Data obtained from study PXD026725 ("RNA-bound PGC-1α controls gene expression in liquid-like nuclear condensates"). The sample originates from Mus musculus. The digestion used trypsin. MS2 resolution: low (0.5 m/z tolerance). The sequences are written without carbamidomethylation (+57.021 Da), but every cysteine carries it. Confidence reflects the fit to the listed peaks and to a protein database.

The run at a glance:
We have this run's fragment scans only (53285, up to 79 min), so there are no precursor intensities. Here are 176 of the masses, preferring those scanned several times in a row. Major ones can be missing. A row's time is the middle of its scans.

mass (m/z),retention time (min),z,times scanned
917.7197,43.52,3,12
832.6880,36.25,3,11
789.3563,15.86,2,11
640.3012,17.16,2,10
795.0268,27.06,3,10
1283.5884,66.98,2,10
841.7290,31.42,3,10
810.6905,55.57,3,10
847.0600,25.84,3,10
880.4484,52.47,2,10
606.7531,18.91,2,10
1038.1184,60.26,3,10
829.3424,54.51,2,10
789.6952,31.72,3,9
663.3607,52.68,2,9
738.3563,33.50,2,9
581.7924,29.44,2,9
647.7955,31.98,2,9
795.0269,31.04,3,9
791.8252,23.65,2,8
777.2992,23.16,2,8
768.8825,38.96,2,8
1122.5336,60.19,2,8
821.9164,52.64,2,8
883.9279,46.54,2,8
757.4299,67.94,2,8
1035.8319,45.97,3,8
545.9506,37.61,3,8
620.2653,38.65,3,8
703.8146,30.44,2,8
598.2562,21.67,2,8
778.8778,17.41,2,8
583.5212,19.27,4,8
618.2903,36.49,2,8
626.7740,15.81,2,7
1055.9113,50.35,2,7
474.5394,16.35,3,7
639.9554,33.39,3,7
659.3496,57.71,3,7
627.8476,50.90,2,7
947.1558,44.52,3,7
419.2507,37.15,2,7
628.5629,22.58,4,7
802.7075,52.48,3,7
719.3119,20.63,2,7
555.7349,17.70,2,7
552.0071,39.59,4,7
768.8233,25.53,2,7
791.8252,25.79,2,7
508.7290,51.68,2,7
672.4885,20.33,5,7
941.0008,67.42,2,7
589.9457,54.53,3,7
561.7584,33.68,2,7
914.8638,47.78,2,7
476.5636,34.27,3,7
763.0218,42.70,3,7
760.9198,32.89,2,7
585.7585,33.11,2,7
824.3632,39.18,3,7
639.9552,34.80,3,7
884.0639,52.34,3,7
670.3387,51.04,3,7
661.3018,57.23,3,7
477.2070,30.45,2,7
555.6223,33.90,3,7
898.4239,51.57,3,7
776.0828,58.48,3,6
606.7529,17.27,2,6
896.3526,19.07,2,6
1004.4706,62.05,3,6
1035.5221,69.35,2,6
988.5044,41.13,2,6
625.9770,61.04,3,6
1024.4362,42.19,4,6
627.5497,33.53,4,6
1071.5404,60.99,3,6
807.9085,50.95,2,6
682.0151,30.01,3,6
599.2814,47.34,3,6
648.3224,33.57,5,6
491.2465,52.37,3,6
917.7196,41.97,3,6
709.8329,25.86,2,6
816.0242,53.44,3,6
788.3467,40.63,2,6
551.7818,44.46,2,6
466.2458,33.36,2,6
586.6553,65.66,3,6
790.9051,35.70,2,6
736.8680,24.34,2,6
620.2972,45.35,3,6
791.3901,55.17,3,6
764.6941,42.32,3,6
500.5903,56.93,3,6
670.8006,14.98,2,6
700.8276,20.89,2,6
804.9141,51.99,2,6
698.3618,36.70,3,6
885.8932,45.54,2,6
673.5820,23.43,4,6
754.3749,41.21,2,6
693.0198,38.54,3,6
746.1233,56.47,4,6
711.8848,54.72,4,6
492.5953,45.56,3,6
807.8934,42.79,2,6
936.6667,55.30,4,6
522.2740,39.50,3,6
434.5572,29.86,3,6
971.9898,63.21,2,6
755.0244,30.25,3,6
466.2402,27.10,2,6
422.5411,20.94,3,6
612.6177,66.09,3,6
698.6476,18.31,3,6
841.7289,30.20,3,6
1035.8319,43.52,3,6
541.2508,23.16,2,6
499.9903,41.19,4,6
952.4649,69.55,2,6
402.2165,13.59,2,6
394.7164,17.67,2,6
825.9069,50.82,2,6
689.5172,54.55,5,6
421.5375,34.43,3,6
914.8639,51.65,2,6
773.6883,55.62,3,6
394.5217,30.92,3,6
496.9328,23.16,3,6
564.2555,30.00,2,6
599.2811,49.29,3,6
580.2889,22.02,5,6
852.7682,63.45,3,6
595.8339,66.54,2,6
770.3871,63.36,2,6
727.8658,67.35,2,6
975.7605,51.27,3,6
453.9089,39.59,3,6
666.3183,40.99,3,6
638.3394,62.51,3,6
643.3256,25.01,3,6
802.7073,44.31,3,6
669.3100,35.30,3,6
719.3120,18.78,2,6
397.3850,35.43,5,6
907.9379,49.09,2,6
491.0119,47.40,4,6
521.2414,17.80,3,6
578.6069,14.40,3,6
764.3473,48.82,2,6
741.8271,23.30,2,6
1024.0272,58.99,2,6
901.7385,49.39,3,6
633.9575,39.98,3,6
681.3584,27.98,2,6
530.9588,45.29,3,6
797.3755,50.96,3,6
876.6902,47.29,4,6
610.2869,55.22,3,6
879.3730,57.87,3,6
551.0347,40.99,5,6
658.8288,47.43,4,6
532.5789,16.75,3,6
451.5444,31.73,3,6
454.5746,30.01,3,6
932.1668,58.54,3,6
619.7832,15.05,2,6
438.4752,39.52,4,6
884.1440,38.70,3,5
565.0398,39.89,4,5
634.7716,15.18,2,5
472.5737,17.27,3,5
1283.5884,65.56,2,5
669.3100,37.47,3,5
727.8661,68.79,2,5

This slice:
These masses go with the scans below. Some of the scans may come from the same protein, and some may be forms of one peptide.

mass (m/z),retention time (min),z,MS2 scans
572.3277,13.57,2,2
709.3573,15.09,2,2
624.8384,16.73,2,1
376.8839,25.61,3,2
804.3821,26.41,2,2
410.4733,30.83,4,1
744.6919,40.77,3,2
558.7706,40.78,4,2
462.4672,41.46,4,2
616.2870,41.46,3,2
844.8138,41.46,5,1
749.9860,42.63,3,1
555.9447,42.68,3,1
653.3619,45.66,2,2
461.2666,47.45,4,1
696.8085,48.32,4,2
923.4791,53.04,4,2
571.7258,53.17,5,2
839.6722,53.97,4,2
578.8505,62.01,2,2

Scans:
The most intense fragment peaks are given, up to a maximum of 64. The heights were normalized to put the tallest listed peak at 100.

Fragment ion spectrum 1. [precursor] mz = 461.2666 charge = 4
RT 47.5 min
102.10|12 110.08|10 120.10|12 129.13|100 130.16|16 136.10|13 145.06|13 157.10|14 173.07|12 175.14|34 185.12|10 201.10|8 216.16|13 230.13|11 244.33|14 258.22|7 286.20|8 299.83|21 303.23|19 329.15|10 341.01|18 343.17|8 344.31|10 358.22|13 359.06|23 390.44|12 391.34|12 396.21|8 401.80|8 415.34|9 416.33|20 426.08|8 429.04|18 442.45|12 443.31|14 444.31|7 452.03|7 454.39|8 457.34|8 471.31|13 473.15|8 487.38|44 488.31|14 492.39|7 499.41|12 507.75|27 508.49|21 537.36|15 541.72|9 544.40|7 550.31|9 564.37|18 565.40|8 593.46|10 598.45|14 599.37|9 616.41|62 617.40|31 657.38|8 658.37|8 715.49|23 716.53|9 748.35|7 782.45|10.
Interpretation: unassigned

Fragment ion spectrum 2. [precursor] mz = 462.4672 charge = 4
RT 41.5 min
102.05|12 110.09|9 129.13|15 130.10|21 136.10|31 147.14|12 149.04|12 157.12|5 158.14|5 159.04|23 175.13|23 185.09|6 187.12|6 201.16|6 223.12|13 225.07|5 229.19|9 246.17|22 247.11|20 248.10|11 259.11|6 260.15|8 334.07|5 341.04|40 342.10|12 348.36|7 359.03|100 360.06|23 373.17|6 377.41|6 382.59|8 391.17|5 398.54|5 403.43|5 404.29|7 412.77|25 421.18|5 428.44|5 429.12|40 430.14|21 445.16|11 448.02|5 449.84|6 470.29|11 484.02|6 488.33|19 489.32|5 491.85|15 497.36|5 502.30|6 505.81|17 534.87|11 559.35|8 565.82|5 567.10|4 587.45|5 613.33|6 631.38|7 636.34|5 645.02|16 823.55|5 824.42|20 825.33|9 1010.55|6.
Interpretation: ASHRDQEWYDAEIAR (prob. 99%)
From: Coiled-coil domain-containing protein 50 (Ccdc50, Q810U5)
What each peak is: 175.13 = y1, 246.17 = y2, 488.33 = y4, 559.35 = y5, 149.04 = b3 2+, 348.36 = b6 2+, 824.42 = b7, 412.77 = b7 2+, 1010.55 = b8, 505.81 = b8 2+, 587.45 = b9 2+, 645.02 = b10 2+, 534.87 = b13 3+, 157.12 = y1-H2O, 158.14 = y1-NH3, 229.19 = y2-NH3, 470.29 = y4-H2O, 110.09 = H immonium, 136.10 = Y immonium, 489.32 = y4 M+1, 825.33 = b7 M+1

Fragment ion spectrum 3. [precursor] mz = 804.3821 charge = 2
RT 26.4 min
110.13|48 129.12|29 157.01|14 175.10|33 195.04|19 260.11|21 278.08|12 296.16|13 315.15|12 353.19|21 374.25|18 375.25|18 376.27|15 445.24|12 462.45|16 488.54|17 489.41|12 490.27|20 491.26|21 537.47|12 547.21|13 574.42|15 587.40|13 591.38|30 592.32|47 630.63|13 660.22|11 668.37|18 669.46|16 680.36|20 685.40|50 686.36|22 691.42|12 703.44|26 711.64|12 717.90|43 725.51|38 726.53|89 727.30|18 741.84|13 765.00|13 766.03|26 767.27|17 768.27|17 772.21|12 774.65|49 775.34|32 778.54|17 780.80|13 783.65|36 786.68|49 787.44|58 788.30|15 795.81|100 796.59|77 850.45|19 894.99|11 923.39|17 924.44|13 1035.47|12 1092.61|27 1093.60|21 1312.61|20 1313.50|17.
Interpretation: ASHGYGGKFGVEQDR (prob. 99%)
From: Src substrate cortactin (Cttn, Q60598)
What each peak is: 175.10 = y1, 547.21 = y4, 703.44 = y6, 850.45 = y7, 1035.47 = y9, 1092.61 = y10, 1312.61 = y12, 725.51 = y13 2+, 296.16 = b3, 353.19 = b4, 157.01 = y1-H2O, 685.40 = y6-H2O, 278.08 = b3-H2O, 795.81 = precursor-H2O 2+, 110.13 = H immonium, 686.36 = y6-H2O M+1, 1093.60 = y10 M+1, 1313.50 = y12 M+1

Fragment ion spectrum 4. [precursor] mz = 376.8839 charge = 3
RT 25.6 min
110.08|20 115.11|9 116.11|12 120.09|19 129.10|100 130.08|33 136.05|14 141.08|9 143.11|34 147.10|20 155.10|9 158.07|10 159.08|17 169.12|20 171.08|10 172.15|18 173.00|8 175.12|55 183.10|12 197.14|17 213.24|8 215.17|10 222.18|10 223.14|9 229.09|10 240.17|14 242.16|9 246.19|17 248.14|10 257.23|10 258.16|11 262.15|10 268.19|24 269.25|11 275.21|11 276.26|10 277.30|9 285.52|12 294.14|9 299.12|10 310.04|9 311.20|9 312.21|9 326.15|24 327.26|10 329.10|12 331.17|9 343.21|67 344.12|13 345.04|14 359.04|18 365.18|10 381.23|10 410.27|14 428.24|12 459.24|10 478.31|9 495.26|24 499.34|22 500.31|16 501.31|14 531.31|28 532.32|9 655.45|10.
Interpretation: GIKEAVSTPAR (prob. 99%)
From: Coiled-coil domain-containing protein 50 (Ccdc50, Q810U5)
What each peak is: 175.12 = y1, 246.19 = y2, 343.21 = y3, 531.31 = y5, 171.08 = b2, 428.24 = b4, 499.34 = b5, 158.07 = y1-NH3, 410.27 = b4-H2O, 143.11 = a2, 532.32 = y5 M+1

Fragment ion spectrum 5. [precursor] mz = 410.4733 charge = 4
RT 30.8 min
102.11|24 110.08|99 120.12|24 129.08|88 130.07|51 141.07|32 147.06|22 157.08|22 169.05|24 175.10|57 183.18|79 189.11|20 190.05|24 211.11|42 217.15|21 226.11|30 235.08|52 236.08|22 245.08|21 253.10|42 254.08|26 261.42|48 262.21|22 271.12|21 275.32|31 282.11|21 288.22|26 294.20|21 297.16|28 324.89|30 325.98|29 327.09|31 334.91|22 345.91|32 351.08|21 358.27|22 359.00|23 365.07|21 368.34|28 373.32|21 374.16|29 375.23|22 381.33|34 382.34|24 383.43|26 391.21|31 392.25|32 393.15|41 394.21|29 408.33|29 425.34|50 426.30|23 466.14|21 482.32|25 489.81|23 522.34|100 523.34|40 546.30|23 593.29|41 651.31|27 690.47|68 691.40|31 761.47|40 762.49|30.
Interpretation: HDGKETPIAPAPHLR (prob. 99%)
From: E3 ubiquitin-protein ligase Midline-1 (Mid1, O70583)
What each peak is: 175.10 = y1, 288.22 = y2, 425.34 = y3, 522.34 = y4, 593.29 = y5, 297.16 = y5 2+, 690.47 = y6, 345.91 = y6 2+, 761.47 = y7, 381.33 = y7 2+, 324.89 = y9 3+, 253.10 = b2, 334.91 = b6 2+, 383.43 = b7 2+, 157.08 = y1-H2O, 235.08 = b2-H2O, 651.31 = b6-NH3, 374.16 = b7-H2O 2+, 282.11 = a3, 110.08 = H immonium, 523.34 = y4 M+1, 691.40 = y6 M+1

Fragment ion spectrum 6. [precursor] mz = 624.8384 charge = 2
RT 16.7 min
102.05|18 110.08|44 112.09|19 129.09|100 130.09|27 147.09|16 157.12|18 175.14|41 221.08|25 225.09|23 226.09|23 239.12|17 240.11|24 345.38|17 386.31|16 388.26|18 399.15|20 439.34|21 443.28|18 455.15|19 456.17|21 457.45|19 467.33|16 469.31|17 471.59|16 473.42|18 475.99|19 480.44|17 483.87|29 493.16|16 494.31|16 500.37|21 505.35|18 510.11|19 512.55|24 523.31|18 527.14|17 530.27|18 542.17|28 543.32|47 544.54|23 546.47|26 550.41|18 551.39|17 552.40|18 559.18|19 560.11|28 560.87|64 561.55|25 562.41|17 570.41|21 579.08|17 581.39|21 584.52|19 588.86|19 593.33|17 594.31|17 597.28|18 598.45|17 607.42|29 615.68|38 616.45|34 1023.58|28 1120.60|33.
Interpretation: unknown

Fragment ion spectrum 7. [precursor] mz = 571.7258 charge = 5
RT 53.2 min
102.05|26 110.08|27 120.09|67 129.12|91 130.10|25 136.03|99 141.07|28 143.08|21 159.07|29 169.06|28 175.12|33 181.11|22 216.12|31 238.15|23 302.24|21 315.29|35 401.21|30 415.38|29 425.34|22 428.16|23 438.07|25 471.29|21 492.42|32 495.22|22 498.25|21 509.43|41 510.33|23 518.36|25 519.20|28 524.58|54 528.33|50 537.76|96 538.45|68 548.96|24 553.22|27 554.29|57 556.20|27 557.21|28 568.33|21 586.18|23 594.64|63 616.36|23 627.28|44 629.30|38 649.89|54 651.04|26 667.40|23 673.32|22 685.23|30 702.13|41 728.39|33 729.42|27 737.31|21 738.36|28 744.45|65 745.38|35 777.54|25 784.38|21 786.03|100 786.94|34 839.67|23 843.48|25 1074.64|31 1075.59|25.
Interpretation: LKTVTSGGIQSVLPASQLGSSVDTKRPK (prob. 90%)
From: Rab11 family-interacting protein 5 (Rab11fip5, Q8R361)
What each peak is: 528.33 = y4, 629.30 = y5, 843.48 = y7, 509.43 = y9 2+, 1074.64 = y10, 702.13 = y13 2+, 737.31 = y14 2+, 786.03 = y15 2+, 524.58 = y15 3+, 129.12 = y1-H2O, 425.34 = b4-NH3, 315.29 = a3, 744.45 = y6 or b8, 568.33 = precursor-H2O 5+, 1075.59 = y10 M+1

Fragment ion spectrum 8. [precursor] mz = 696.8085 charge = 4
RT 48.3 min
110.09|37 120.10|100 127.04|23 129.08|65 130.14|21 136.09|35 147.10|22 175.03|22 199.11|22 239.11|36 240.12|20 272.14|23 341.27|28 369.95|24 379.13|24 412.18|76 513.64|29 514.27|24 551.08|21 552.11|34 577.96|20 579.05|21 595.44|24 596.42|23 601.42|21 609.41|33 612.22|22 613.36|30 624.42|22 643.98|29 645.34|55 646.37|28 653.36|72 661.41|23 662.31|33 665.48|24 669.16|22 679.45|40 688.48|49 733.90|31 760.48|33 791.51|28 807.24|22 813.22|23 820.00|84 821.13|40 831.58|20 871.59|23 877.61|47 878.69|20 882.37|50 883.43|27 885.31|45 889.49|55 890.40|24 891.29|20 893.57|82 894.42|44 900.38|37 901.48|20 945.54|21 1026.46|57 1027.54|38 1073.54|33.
Interpretation: HTPEFSGGSVFGDNYYHEDGGMKPR (prob. 99%)
From: Coiled-coil domain-containing protein 50 (Ccdc50, Q810U5)
What each peak is: 175.03 = y1, 272.14 = y2, 645.34 = y6, 760.48 = y7, 889.49 = y8, 1026.46 = y9, 595.44 = y10 2+, 733.90 = y12 2+, 791.51 = y13 2+, 820.00 = y14 2+, 893.57 = y15 2+, 239.11 = b2, 612.22 = b5, 379.13 = b7 2+, 813.22 = b8, 900.38 = b9, 110.09 = H immonium, 120.10 = F immonium, 136.09 = Y immonium, 646.37 = y6 M+1, 890.40 = y8 M+1, 901.48 = b9 M+1, 1027.54 = y9 M+1

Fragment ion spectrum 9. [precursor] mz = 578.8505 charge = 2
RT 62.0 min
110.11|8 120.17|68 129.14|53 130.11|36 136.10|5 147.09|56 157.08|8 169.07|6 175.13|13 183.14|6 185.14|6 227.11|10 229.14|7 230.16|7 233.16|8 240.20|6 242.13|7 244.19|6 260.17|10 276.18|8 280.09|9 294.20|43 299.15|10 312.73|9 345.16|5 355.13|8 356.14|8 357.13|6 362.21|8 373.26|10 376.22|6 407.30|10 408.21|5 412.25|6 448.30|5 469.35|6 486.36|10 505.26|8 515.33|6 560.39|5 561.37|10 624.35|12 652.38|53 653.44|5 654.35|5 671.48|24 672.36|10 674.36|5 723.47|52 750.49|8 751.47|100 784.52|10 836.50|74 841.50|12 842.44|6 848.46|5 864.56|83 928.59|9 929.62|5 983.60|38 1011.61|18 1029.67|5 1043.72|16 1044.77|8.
Interpretation: KVSPTEAALLK (prob. 90%)
From: Uncharacterized protein CXorf58 homolog (A0A5F8MPE6)
What each peak is: 147.09 = y1, 260.17 = y2, 373.26 = y3, 515.33 = y5, 412.25 = b4, 784.52 = b8, 129.14 = y1-H2O, 242.13 = y2-H2O, 1011.61 = y10-NH3, 624.35 = b6-H2O

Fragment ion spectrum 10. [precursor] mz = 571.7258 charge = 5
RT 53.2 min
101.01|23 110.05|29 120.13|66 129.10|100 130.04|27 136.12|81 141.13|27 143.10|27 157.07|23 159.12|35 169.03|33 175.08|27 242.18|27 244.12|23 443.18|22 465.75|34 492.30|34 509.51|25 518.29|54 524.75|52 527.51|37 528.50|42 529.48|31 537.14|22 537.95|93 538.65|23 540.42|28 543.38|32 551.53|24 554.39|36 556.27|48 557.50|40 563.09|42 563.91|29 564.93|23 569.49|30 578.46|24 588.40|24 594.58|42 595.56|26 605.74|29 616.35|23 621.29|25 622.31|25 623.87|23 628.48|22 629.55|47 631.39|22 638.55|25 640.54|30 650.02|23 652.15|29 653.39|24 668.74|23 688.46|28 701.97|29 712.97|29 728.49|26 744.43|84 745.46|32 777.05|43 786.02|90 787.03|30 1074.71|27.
Same precursor as scan 7 and at about the same time. The peaks in common include scan 7's y4, y5, y9 2+, y10, y13 2+ and y15 2+.
Interpretation: LKTVTSGGIQSVLPASQLGSSVDTKRPK (prob. 99%)
From: Rab11 family-interacting protein 5 (Rab11fip5, Q8R361)
What each peak is: 244.12 = y2, 528.50 = y4, 629.55 = y5, 465.75 = y8 2+, 509.51 = y9 2+, 1074.71 = y10, 537.95 = y10 2+, 701.97 = y13 2+, 492.30 = y14 3+, 786.02 = y15 2+, 242.18 = b2, 543.38 = b5, 129.10 = y1-H2O, 728.49 = y14-H2O 2+, 744.43 = y6 or b8

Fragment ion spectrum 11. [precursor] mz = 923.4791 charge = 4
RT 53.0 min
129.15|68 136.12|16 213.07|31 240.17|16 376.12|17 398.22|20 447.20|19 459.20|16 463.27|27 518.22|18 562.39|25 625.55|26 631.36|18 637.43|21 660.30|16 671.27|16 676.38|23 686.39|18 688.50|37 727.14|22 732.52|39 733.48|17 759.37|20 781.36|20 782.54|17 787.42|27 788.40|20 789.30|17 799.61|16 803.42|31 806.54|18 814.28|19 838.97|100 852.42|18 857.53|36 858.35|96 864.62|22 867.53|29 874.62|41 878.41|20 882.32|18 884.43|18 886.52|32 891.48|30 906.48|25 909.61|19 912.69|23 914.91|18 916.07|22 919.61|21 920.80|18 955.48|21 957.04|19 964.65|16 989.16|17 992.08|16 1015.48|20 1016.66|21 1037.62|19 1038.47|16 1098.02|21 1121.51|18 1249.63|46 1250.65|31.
Interpretation: KTLDTEVVEKPTKEETVVENATPDYAAGLVSTQK (prob. 99%)
From: Negative elongation factor A (Nelfa, Q8BG30)
What each peak is: 376.12 = y3, 463.27 = y4, 562.39 = y5, 732.52 = y7, 803.42 = y8, 874.62 = y9, 1037.62 = y10, 1249.63 = y12, 625.55 = y12 2+, 688.50 = b6, 787.42 = b7, 886.52 = b8, 1015.48 = b9, 864.62 = b15 2+, 964.65 = b17 2+, 781.36 = b21 3+, 129.15 = y1-H2O, 857.53 = y9-NH3, 671.27 = b6-NH3 or b12 2+, 136.12 = Y immonium, 733.48 = y7 M+1, 1250.65 = y12 M+1

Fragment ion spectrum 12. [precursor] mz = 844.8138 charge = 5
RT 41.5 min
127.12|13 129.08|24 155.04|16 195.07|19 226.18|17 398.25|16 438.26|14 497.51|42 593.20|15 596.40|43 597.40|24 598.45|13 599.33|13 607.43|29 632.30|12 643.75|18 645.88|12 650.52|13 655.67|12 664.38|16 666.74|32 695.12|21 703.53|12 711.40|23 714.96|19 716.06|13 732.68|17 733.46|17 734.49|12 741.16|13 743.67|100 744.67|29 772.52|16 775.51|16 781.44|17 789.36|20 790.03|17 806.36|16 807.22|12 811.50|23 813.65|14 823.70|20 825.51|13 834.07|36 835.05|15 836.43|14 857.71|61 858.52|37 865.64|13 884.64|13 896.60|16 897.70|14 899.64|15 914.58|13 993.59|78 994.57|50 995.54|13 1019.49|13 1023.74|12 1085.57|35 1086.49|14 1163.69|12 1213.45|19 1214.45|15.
Interpretation: unidentified

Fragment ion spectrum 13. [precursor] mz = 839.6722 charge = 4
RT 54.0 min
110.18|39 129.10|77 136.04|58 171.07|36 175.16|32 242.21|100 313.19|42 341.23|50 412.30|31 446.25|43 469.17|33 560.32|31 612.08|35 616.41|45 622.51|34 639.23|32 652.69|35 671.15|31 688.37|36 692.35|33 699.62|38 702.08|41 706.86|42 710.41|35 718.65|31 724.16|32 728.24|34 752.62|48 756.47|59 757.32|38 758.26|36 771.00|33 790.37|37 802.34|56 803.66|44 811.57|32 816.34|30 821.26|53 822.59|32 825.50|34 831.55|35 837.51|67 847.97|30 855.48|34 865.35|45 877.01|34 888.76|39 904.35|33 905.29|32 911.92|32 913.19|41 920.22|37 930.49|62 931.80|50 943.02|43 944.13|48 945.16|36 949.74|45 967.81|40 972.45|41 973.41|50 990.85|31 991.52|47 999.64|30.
Interpretation: AGLVVAPGHQGPQYPAGDEPLEEIKNQNPSSR (prob. 90%)
From: Nitric oxide-associated protein 1 (Noa1, Q9JJG9)
What each peak is: 175.16 = y1, 446.25 = y4, 560.32 = y5, 688.37 = y6, 802.34 = y7, 129.10 = b2, 242.21 = b3, 341.23 = b4, 930.49 = y8 or b10, 110.18 = H immonium, 136.04 = Y immonium

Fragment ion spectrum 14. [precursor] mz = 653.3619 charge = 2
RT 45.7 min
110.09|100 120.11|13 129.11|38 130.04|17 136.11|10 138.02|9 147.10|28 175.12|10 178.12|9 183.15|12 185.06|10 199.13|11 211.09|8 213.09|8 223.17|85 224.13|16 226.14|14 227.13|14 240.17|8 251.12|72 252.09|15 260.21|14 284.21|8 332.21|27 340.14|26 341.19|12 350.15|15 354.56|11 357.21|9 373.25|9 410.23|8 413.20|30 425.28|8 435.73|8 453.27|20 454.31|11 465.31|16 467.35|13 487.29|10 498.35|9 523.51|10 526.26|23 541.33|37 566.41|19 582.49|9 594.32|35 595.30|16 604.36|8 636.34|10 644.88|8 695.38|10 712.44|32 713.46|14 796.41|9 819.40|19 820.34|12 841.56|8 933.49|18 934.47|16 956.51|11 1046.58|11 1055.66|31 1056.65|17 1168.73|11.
Interpretation: HLVDEPQNLIK (prob. 99%)
From: Albumin (ALB, P02769, Bos taurus), a common contaminant
What each peak is: 147.10 = y1, 260.21 = y2, 373.25 = y3, 487.29 = y4, 712.44 = y6, 841.56 = y7, 956.51 = y8, 1055.66 = y9, 1168.73 = y10, 251.12 = b2, 350.15 = b3, 465.31 = b4, 594.32 = b5, 819.40 = b7, 410.23 = b7 2+, 933.49 = b8, 467.35 = b8 2+, 1046.58 = b9, 129.11 = y1-H2O, 695.38 = y6-NH3, 332.21 = b3-H2O, 223.17 = a2, 595.30 = b5 M+1, 713.46 = y6 M+1, 820.34 = b7 M+1, 1056.65 = y9 M+1

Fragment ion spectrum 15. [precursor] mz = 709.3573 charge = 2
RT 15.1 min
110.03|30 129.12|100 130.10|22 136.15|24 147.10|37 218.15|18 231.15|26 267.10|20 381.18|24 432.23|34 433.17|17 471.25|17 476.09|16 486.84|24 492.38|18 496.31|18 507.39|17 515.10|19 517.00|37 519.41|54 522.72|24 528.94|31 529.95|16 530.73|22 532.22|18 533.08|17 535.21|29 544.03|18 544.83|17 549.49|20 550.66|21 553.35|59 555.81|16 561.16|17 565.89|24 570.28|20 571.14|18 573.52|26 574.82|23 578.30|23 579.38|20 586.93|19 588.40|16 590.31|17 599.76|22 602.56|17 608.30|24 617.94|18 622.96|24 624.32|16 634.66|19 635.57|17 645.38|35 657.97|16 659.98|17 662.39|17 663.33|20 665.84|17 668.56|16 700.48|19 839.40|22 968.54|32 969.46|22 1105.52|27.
Interpretation: LAKHESQQDYAK (prob. 99%)
From: Src substrate cortactin (Cttn, Q60598)
What each peak is: 147.10 = y1, 218.15 = y2, 381.18 = y3, 496.31 = y4, 624.32 = y5, 839.40 = y7, 968.54 = y8, 1105.52 = y9, 553.35 = y9 2+, 519.41 = b9 2+, 129.12 = y1-H2O, 432.23 = b4-H2O, 700.48 = precursor-H2O 2+, 110.03 = H immonium, 136.15 = Y immonium, 969.46 = y8 M+1

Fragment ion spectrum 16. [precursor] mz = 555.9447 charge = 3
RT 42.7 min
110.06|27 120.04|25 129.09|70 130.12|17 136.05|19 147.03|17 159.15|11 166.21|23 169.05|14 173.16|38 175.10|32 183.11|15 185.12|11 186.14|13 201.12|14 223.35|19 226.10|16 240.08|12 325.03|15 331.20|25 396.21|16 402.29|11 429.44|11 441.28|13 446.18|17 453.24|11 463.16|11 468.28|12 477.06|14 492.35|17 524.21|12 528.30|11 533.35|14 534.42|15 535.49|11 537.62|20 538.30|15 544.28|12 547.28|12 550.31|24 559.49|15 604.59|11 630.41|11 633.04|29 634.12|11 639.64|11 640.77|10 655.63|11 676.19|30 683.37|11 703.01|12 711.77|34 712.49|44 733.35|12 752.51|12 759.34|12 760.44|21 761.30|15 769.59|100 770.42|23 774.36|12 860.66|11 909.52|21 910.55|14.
Interpretation: KDGTFLNLESDDRR (prob. 99%)
From: Neogenin (Neo1, P97798)
What each peak is: 175.10 = y1, 331.20 = y2, 446.18 = y3, 559.49 = y9 2+, 633.04 = y10 2+, 683.37 = y11 2+, 711.77 = y12 2+, 769.59 = y13 2+, 402.29 = b4, 226.10 = b2-H2O, 544.28 = y4-NH3 or b10-H2O 2+, 759.34 = y6-H2O or b7-NH3, 120.04 = F immonium

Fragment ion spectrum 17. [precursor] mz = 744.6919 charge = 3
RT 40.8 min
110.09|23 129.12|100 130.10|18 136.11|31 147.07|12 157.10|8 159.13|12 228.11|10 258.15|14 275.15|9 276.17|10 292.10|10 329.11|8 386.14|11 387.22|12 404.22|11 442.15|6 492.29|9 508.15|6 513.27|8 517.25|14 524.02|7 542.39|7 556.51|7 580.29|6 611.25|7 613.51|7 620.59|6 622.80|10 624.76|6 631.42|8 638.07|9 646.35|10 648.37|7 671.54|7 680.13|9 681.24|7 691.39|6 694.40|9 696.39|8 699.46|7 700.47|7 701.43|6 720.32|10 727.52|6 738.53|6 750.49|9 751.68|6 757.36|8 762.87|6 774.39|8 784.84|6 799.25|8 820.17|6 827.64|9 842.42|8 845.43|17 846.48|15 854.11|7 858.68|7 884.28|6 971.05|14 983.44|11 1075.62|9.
Interpretation: YKALEQHDCEIAQEIQEK (prob. 99%)
From: Coiled-coil domain-containing protein 50 (Ccdc50, Q810U5)
What each peak is: 147.07 = y1, 276.17 = y2, 404.22 = y3, 517.25 = y4, 646.35 = y5, 774.39 = y6, 845.43 = y7, 750.49 = y12 2+, 971.05 = y16 2+, 292.10 = b2, 638.07 = b10 2+, 694.40 = b11 2+, 129.12 = y1-H2O, 258.15 = y2-H2O, 386.14 = y3-H2O, 387.22 = y3-NH3, 757.36 = y6-NH3, 275.15 = b2-NH3, 784.84 = b13-H2O 2+, 842.42 = a7, 110.09 = H immonium, 136.11 = Y immonium

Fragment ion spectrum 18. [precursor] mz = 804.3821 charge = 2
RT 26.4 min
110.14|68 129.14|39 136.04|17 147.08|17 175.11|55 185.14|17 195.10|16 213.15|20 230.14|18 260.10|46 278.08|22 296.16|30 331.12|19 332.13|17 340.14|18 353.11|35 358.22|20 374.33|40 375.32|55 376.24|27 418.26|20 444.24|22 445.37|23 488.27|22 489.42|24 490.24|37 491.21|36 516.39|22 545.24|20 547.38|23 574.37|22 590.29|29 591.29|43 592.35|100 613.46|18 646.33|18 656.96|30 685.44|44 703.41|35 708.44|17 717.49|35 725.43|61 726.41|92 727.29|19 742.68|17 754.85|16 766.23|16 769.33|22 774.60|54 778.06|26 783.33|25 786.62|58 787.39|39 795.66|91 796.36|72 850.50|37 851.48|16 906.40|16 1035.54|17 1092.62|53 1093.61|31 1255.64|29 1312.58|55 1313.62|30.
Same precursor as scan 3 and at about the same time. Shared peaks include that scan's y1, y4, y6, y7, y9, y10, y12 and y13 2+.
Interpretation: ASHGYGGKFGVEQDR (prob. 99%)
From: Src substrate cortactin (Cttn, Q60598)
What each peak is: 175.11 = y1, 418.26 = y3, 547.38 = y4, 646.33 = y5, 703.41 = y6, 850.50 = y7, 490.24 = y8 2+, 1035.54 = y9, 1092.62 = y10, 1255.64 = y11, 1312.58 = y12, 656.96 = y12 2+, 725.43 = y13 2+, 296.16 = b3, 353.11 = b4, 516.39 = b5, 717.49 = b14 2+, 278.08 = b3-H2O, 488.27 = a5, 545.24 = a6, 795.66 = precursor-H2O 2+, 796.36 = precursor-NH3 2+, 110.14 = H immonium, 136.04 = Y immonium, 851.48 = y7 M+1, 1093.61 = y10 M+1, 1313.62 = y12 M+1

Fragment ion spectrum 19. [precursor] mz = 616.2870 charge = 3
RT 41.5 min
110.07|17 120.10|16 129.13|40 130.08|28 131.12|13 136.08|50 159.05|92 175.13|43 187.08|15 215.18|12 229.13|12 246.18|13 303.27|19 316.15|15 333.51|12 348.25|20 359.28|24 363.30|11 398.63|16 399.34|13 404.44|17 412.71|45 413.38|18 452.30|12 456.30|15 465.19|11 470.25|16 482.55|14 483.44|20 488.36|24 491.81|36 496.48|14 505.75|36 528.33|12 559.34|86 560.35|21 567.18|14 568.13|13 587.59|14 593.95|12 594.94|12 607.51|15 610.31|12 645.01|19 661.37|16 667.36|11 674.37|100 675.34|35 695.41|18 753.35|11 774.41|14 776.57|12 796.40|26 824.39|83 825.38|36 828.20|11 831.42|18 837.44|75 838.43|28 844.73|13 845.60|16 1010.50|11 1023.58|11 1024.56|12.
Same neutral mass as scan 2, in a different charge state and at about the same time. The peaks in common include scan 2's b8, b8 2+, b9 2+, b10 2+, y1, y2, y4 and y5.
Interpretation: ASHRDQEWYDAEIAR (prob. 99%)
From: Coiled-coil domain-containing protein 50 (Ccdc50, Q810U5)
What each peak is: 175.13 = y1, 246.18 = y2, 359.28 = y3, 488.36 = y4, 559.34 = y5, 674.37 = y6, 837.44 = y7, 1023.58 = y8, 776.57 = y12 2+, 452.30 = b4, 695.41 = b6, 348.25 = b6 2+, 824.39 = b7, 412.71 = b7 2+, 1010.50 = b8, 505.75 = b8 2+, 587.59 = b9 2+, 645.01 = b10 2+, 229.13 = y2-NH3, 470.25 = y4-H2O, 667.36 = a6, 110.07 = H immonium, 136.08 = Y immonium, 560.35 = y5 M+1, 675.34 = y6 M+1, 825.38 = b7 M+1, 838.43 = y7 M+1

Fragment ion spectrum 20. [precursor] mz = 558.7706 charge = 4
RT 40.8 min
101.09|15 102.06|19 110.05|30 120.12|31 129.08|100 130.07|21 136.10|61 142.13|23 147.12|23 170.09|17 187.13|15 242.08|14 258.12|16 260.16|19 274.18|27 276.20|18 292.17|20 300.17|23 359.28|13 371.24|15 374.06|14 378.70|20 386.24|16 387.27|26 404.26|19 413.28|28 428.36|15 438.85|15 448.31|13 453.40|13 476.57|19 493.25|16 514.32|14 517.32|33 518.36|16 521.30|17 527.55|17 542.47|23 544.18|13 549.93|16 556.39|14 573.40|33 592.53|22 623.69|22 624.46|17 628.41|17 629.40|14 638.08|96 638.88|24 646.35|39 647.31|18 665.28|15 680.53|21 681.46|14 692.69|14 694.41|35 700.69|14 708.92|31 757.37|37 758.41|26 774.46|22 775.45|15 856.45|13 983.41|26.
Same neutral mass as scan 17, at another charge and at about the same time. Shared peaks include that scan's b10 2+, b11 2+, y1, y2, y3, y4, y5 and y6.
Interpretation: YKALEQHDCEIAQEIQEK (prob. 99%)
From: Coiled-coil domain-containing protein 50 (Ccdc50, Q810U5)
What each peak is: 147.12 = y1, 276.20 = y2, 404.26 = y3, 517.32 = y4, 646.35 = y5, 774.46 = y6, 544.18 = y9 2+, 292.17 = b2, 493.25 = b8 2+, 573.40 = b9 2+, 638.08 = b10 2+, 694.41 = b11 2+, 129.08 = y1-H2O, 258.12 = y2-H2O, 386.24 = y3-H2O, 757.37 = y6-NH3, 274.18 = b2-H2O, 110.05 = H immonium, 136.10 = Y immonium, 647.31 = y5 M+1

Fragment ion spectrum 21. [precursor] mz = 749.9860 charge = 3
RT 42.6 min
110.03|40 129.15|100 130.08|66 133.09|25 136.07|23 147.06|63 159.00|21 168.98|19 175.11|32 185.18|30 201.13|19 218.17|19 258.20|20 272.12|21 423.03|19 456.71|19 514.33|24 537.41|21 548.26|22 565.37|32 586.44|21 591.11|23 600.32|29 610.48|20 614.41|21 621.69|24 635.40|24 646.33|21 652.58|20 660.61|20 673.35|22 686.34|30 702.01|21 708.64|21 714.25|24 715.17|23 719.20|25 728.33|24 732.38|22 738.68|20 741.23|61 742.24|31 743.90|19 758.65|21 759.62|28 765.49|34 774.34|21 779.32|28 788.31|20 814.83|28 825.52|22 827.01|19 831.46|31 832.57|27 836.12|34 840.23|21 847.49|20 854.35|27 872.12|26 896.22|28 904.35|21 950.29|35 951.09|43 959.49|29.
Interpretation: ECCHGDLLECADDRADLAK (prob. 85%); something else (prob. 15%)
From: Albumin (ALB, P02769, Bos taurus), a common contaminant
What each peak is: 147.06 = y1, 218.17 = y2, 831.46 = y15 2+, 872.12 = b7, 959.49 = b16 2+, 129.15 = y1-H2O, 201.13 = y2-NH3, 272.12 = b2-H2O, 741.23 = b6-H2O, 950.29 = b16-H2O 2+, 673.35 = y6 or b11 2+, 788.31 = y7 or b13 2+, 110.03 = H immonium, 742.24 = b6-H2O M+1

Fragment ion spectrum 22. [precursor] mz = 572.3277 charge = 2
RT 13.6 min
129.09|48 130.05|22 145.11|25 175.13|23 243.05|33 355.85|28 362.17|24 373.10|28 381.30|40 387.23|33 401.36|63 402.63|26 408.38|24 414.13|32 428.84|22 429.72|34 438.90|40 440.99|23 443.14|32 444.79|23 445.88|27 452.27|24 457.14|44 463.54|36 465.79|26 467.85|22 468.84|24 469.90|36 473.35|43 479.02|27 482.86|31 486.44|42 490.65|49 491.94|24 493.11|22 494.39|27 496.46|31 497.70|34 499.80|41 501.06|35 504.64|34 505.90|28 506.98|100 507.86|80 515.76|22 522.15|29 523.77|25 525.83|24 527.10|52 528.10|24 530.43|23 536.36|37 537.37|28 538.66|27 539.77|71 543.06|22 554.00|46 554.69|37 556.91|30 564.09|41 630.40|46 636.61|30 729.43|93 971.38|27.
Interpretation: TANKVTRPEK (prob. 99%)
From: Negative elongation factor A (Nelfa, Q8BG30)
What each peak is: 373.10 = y3, 630.40 = y5, 729.43 = y6, 971.38 = y8, 486.44 = y8 2+, 522.15 = y9 2+, 129.09 = y1-H2O, 145.11 = a2

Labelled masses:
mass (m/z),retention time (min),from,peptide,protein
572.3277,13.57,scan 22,TANKVTRPEK,Nelfa
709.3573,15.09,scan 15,LAKHESQQDYAK,Cttn
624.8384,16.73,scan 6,unlabelled,-
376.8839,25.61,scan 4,GIKEAVSTPAR,Ccdc50
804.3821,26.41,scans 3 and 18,ASHGYGGKFGVEQDR,Cttn
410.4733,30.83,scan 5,HDGKETPIAPAPHLR,Mid1
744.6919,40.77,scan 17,YKALEQHDCEIAQEIQEK,Ccdc50
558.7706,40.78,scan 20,YKALEQHDCEIAQEIQEK,Ccdc50
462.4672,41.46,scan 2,ASHRDQEWYDAEIAR,Ccdc50
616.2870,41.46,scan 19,ASHRDQEWYDAEIAR,Ccdc50
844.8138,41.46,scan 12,unlabelled,-
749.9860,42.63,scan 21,ECCHGDLLECADDRADLAK,"ALB of Bos taurus, a contaminant"
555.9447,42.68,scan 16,KDGTFLNLESDDRR,Neo1
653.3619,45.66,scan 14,HLVDEPQNLIK,"ALB of Bos taurus, a contaminant"
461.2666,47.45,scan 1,unlabelled,-
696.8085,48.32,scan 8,HTPEFSGGSVFGDNYYHEDGGMKPR,Ccdc50
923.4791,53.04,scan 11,KTLDTEVVEKPTKEETVVENATPDYAAGLVSTQK,Nelfa
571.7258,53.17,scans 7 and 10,LKTVTSGGIQSVLPASQLGSSVDTKRPK,Rab11fip5
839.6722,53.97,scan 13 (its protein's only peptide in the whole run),AGLVVAPGHQGPQYPAGDEPLEEIKNQNPSSR,Noa1 (rests on one peptide)
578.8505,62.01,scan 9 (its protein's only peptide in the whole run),KVSPTEAALLK,Uncharacterized protein CXorf58 homolog (A0A5F8MPE6) (rests on one peptide)

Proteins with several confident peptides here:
- Scans 2, 4, 8, 17, 19 and 20: 4 peptides of Coiled-coil domain-containing protein 50 (Ccdc50, Q810U5). These scans cover residues 77-94 and 130-180 of its 305 residues.
- Scans 3, 15 and 18: 2 peptides of Src substrate cortactin (Cttn, Q60598). These scans cover residues 80-94 and 293-304 of its 546 residues.
- Scans 11 and 22: 2 peptides of Negative elongation factor A (Nelfa, Q8BG30). These scans cover residues 276-309 and 449-458 of its 530 residues.
- Scans 14 and 21: 2 peptides of Albumin (ALB, P02769, Bos taurus), a common contaminant. These scans cover residues 267-285 and 402-412 of its 607 residues.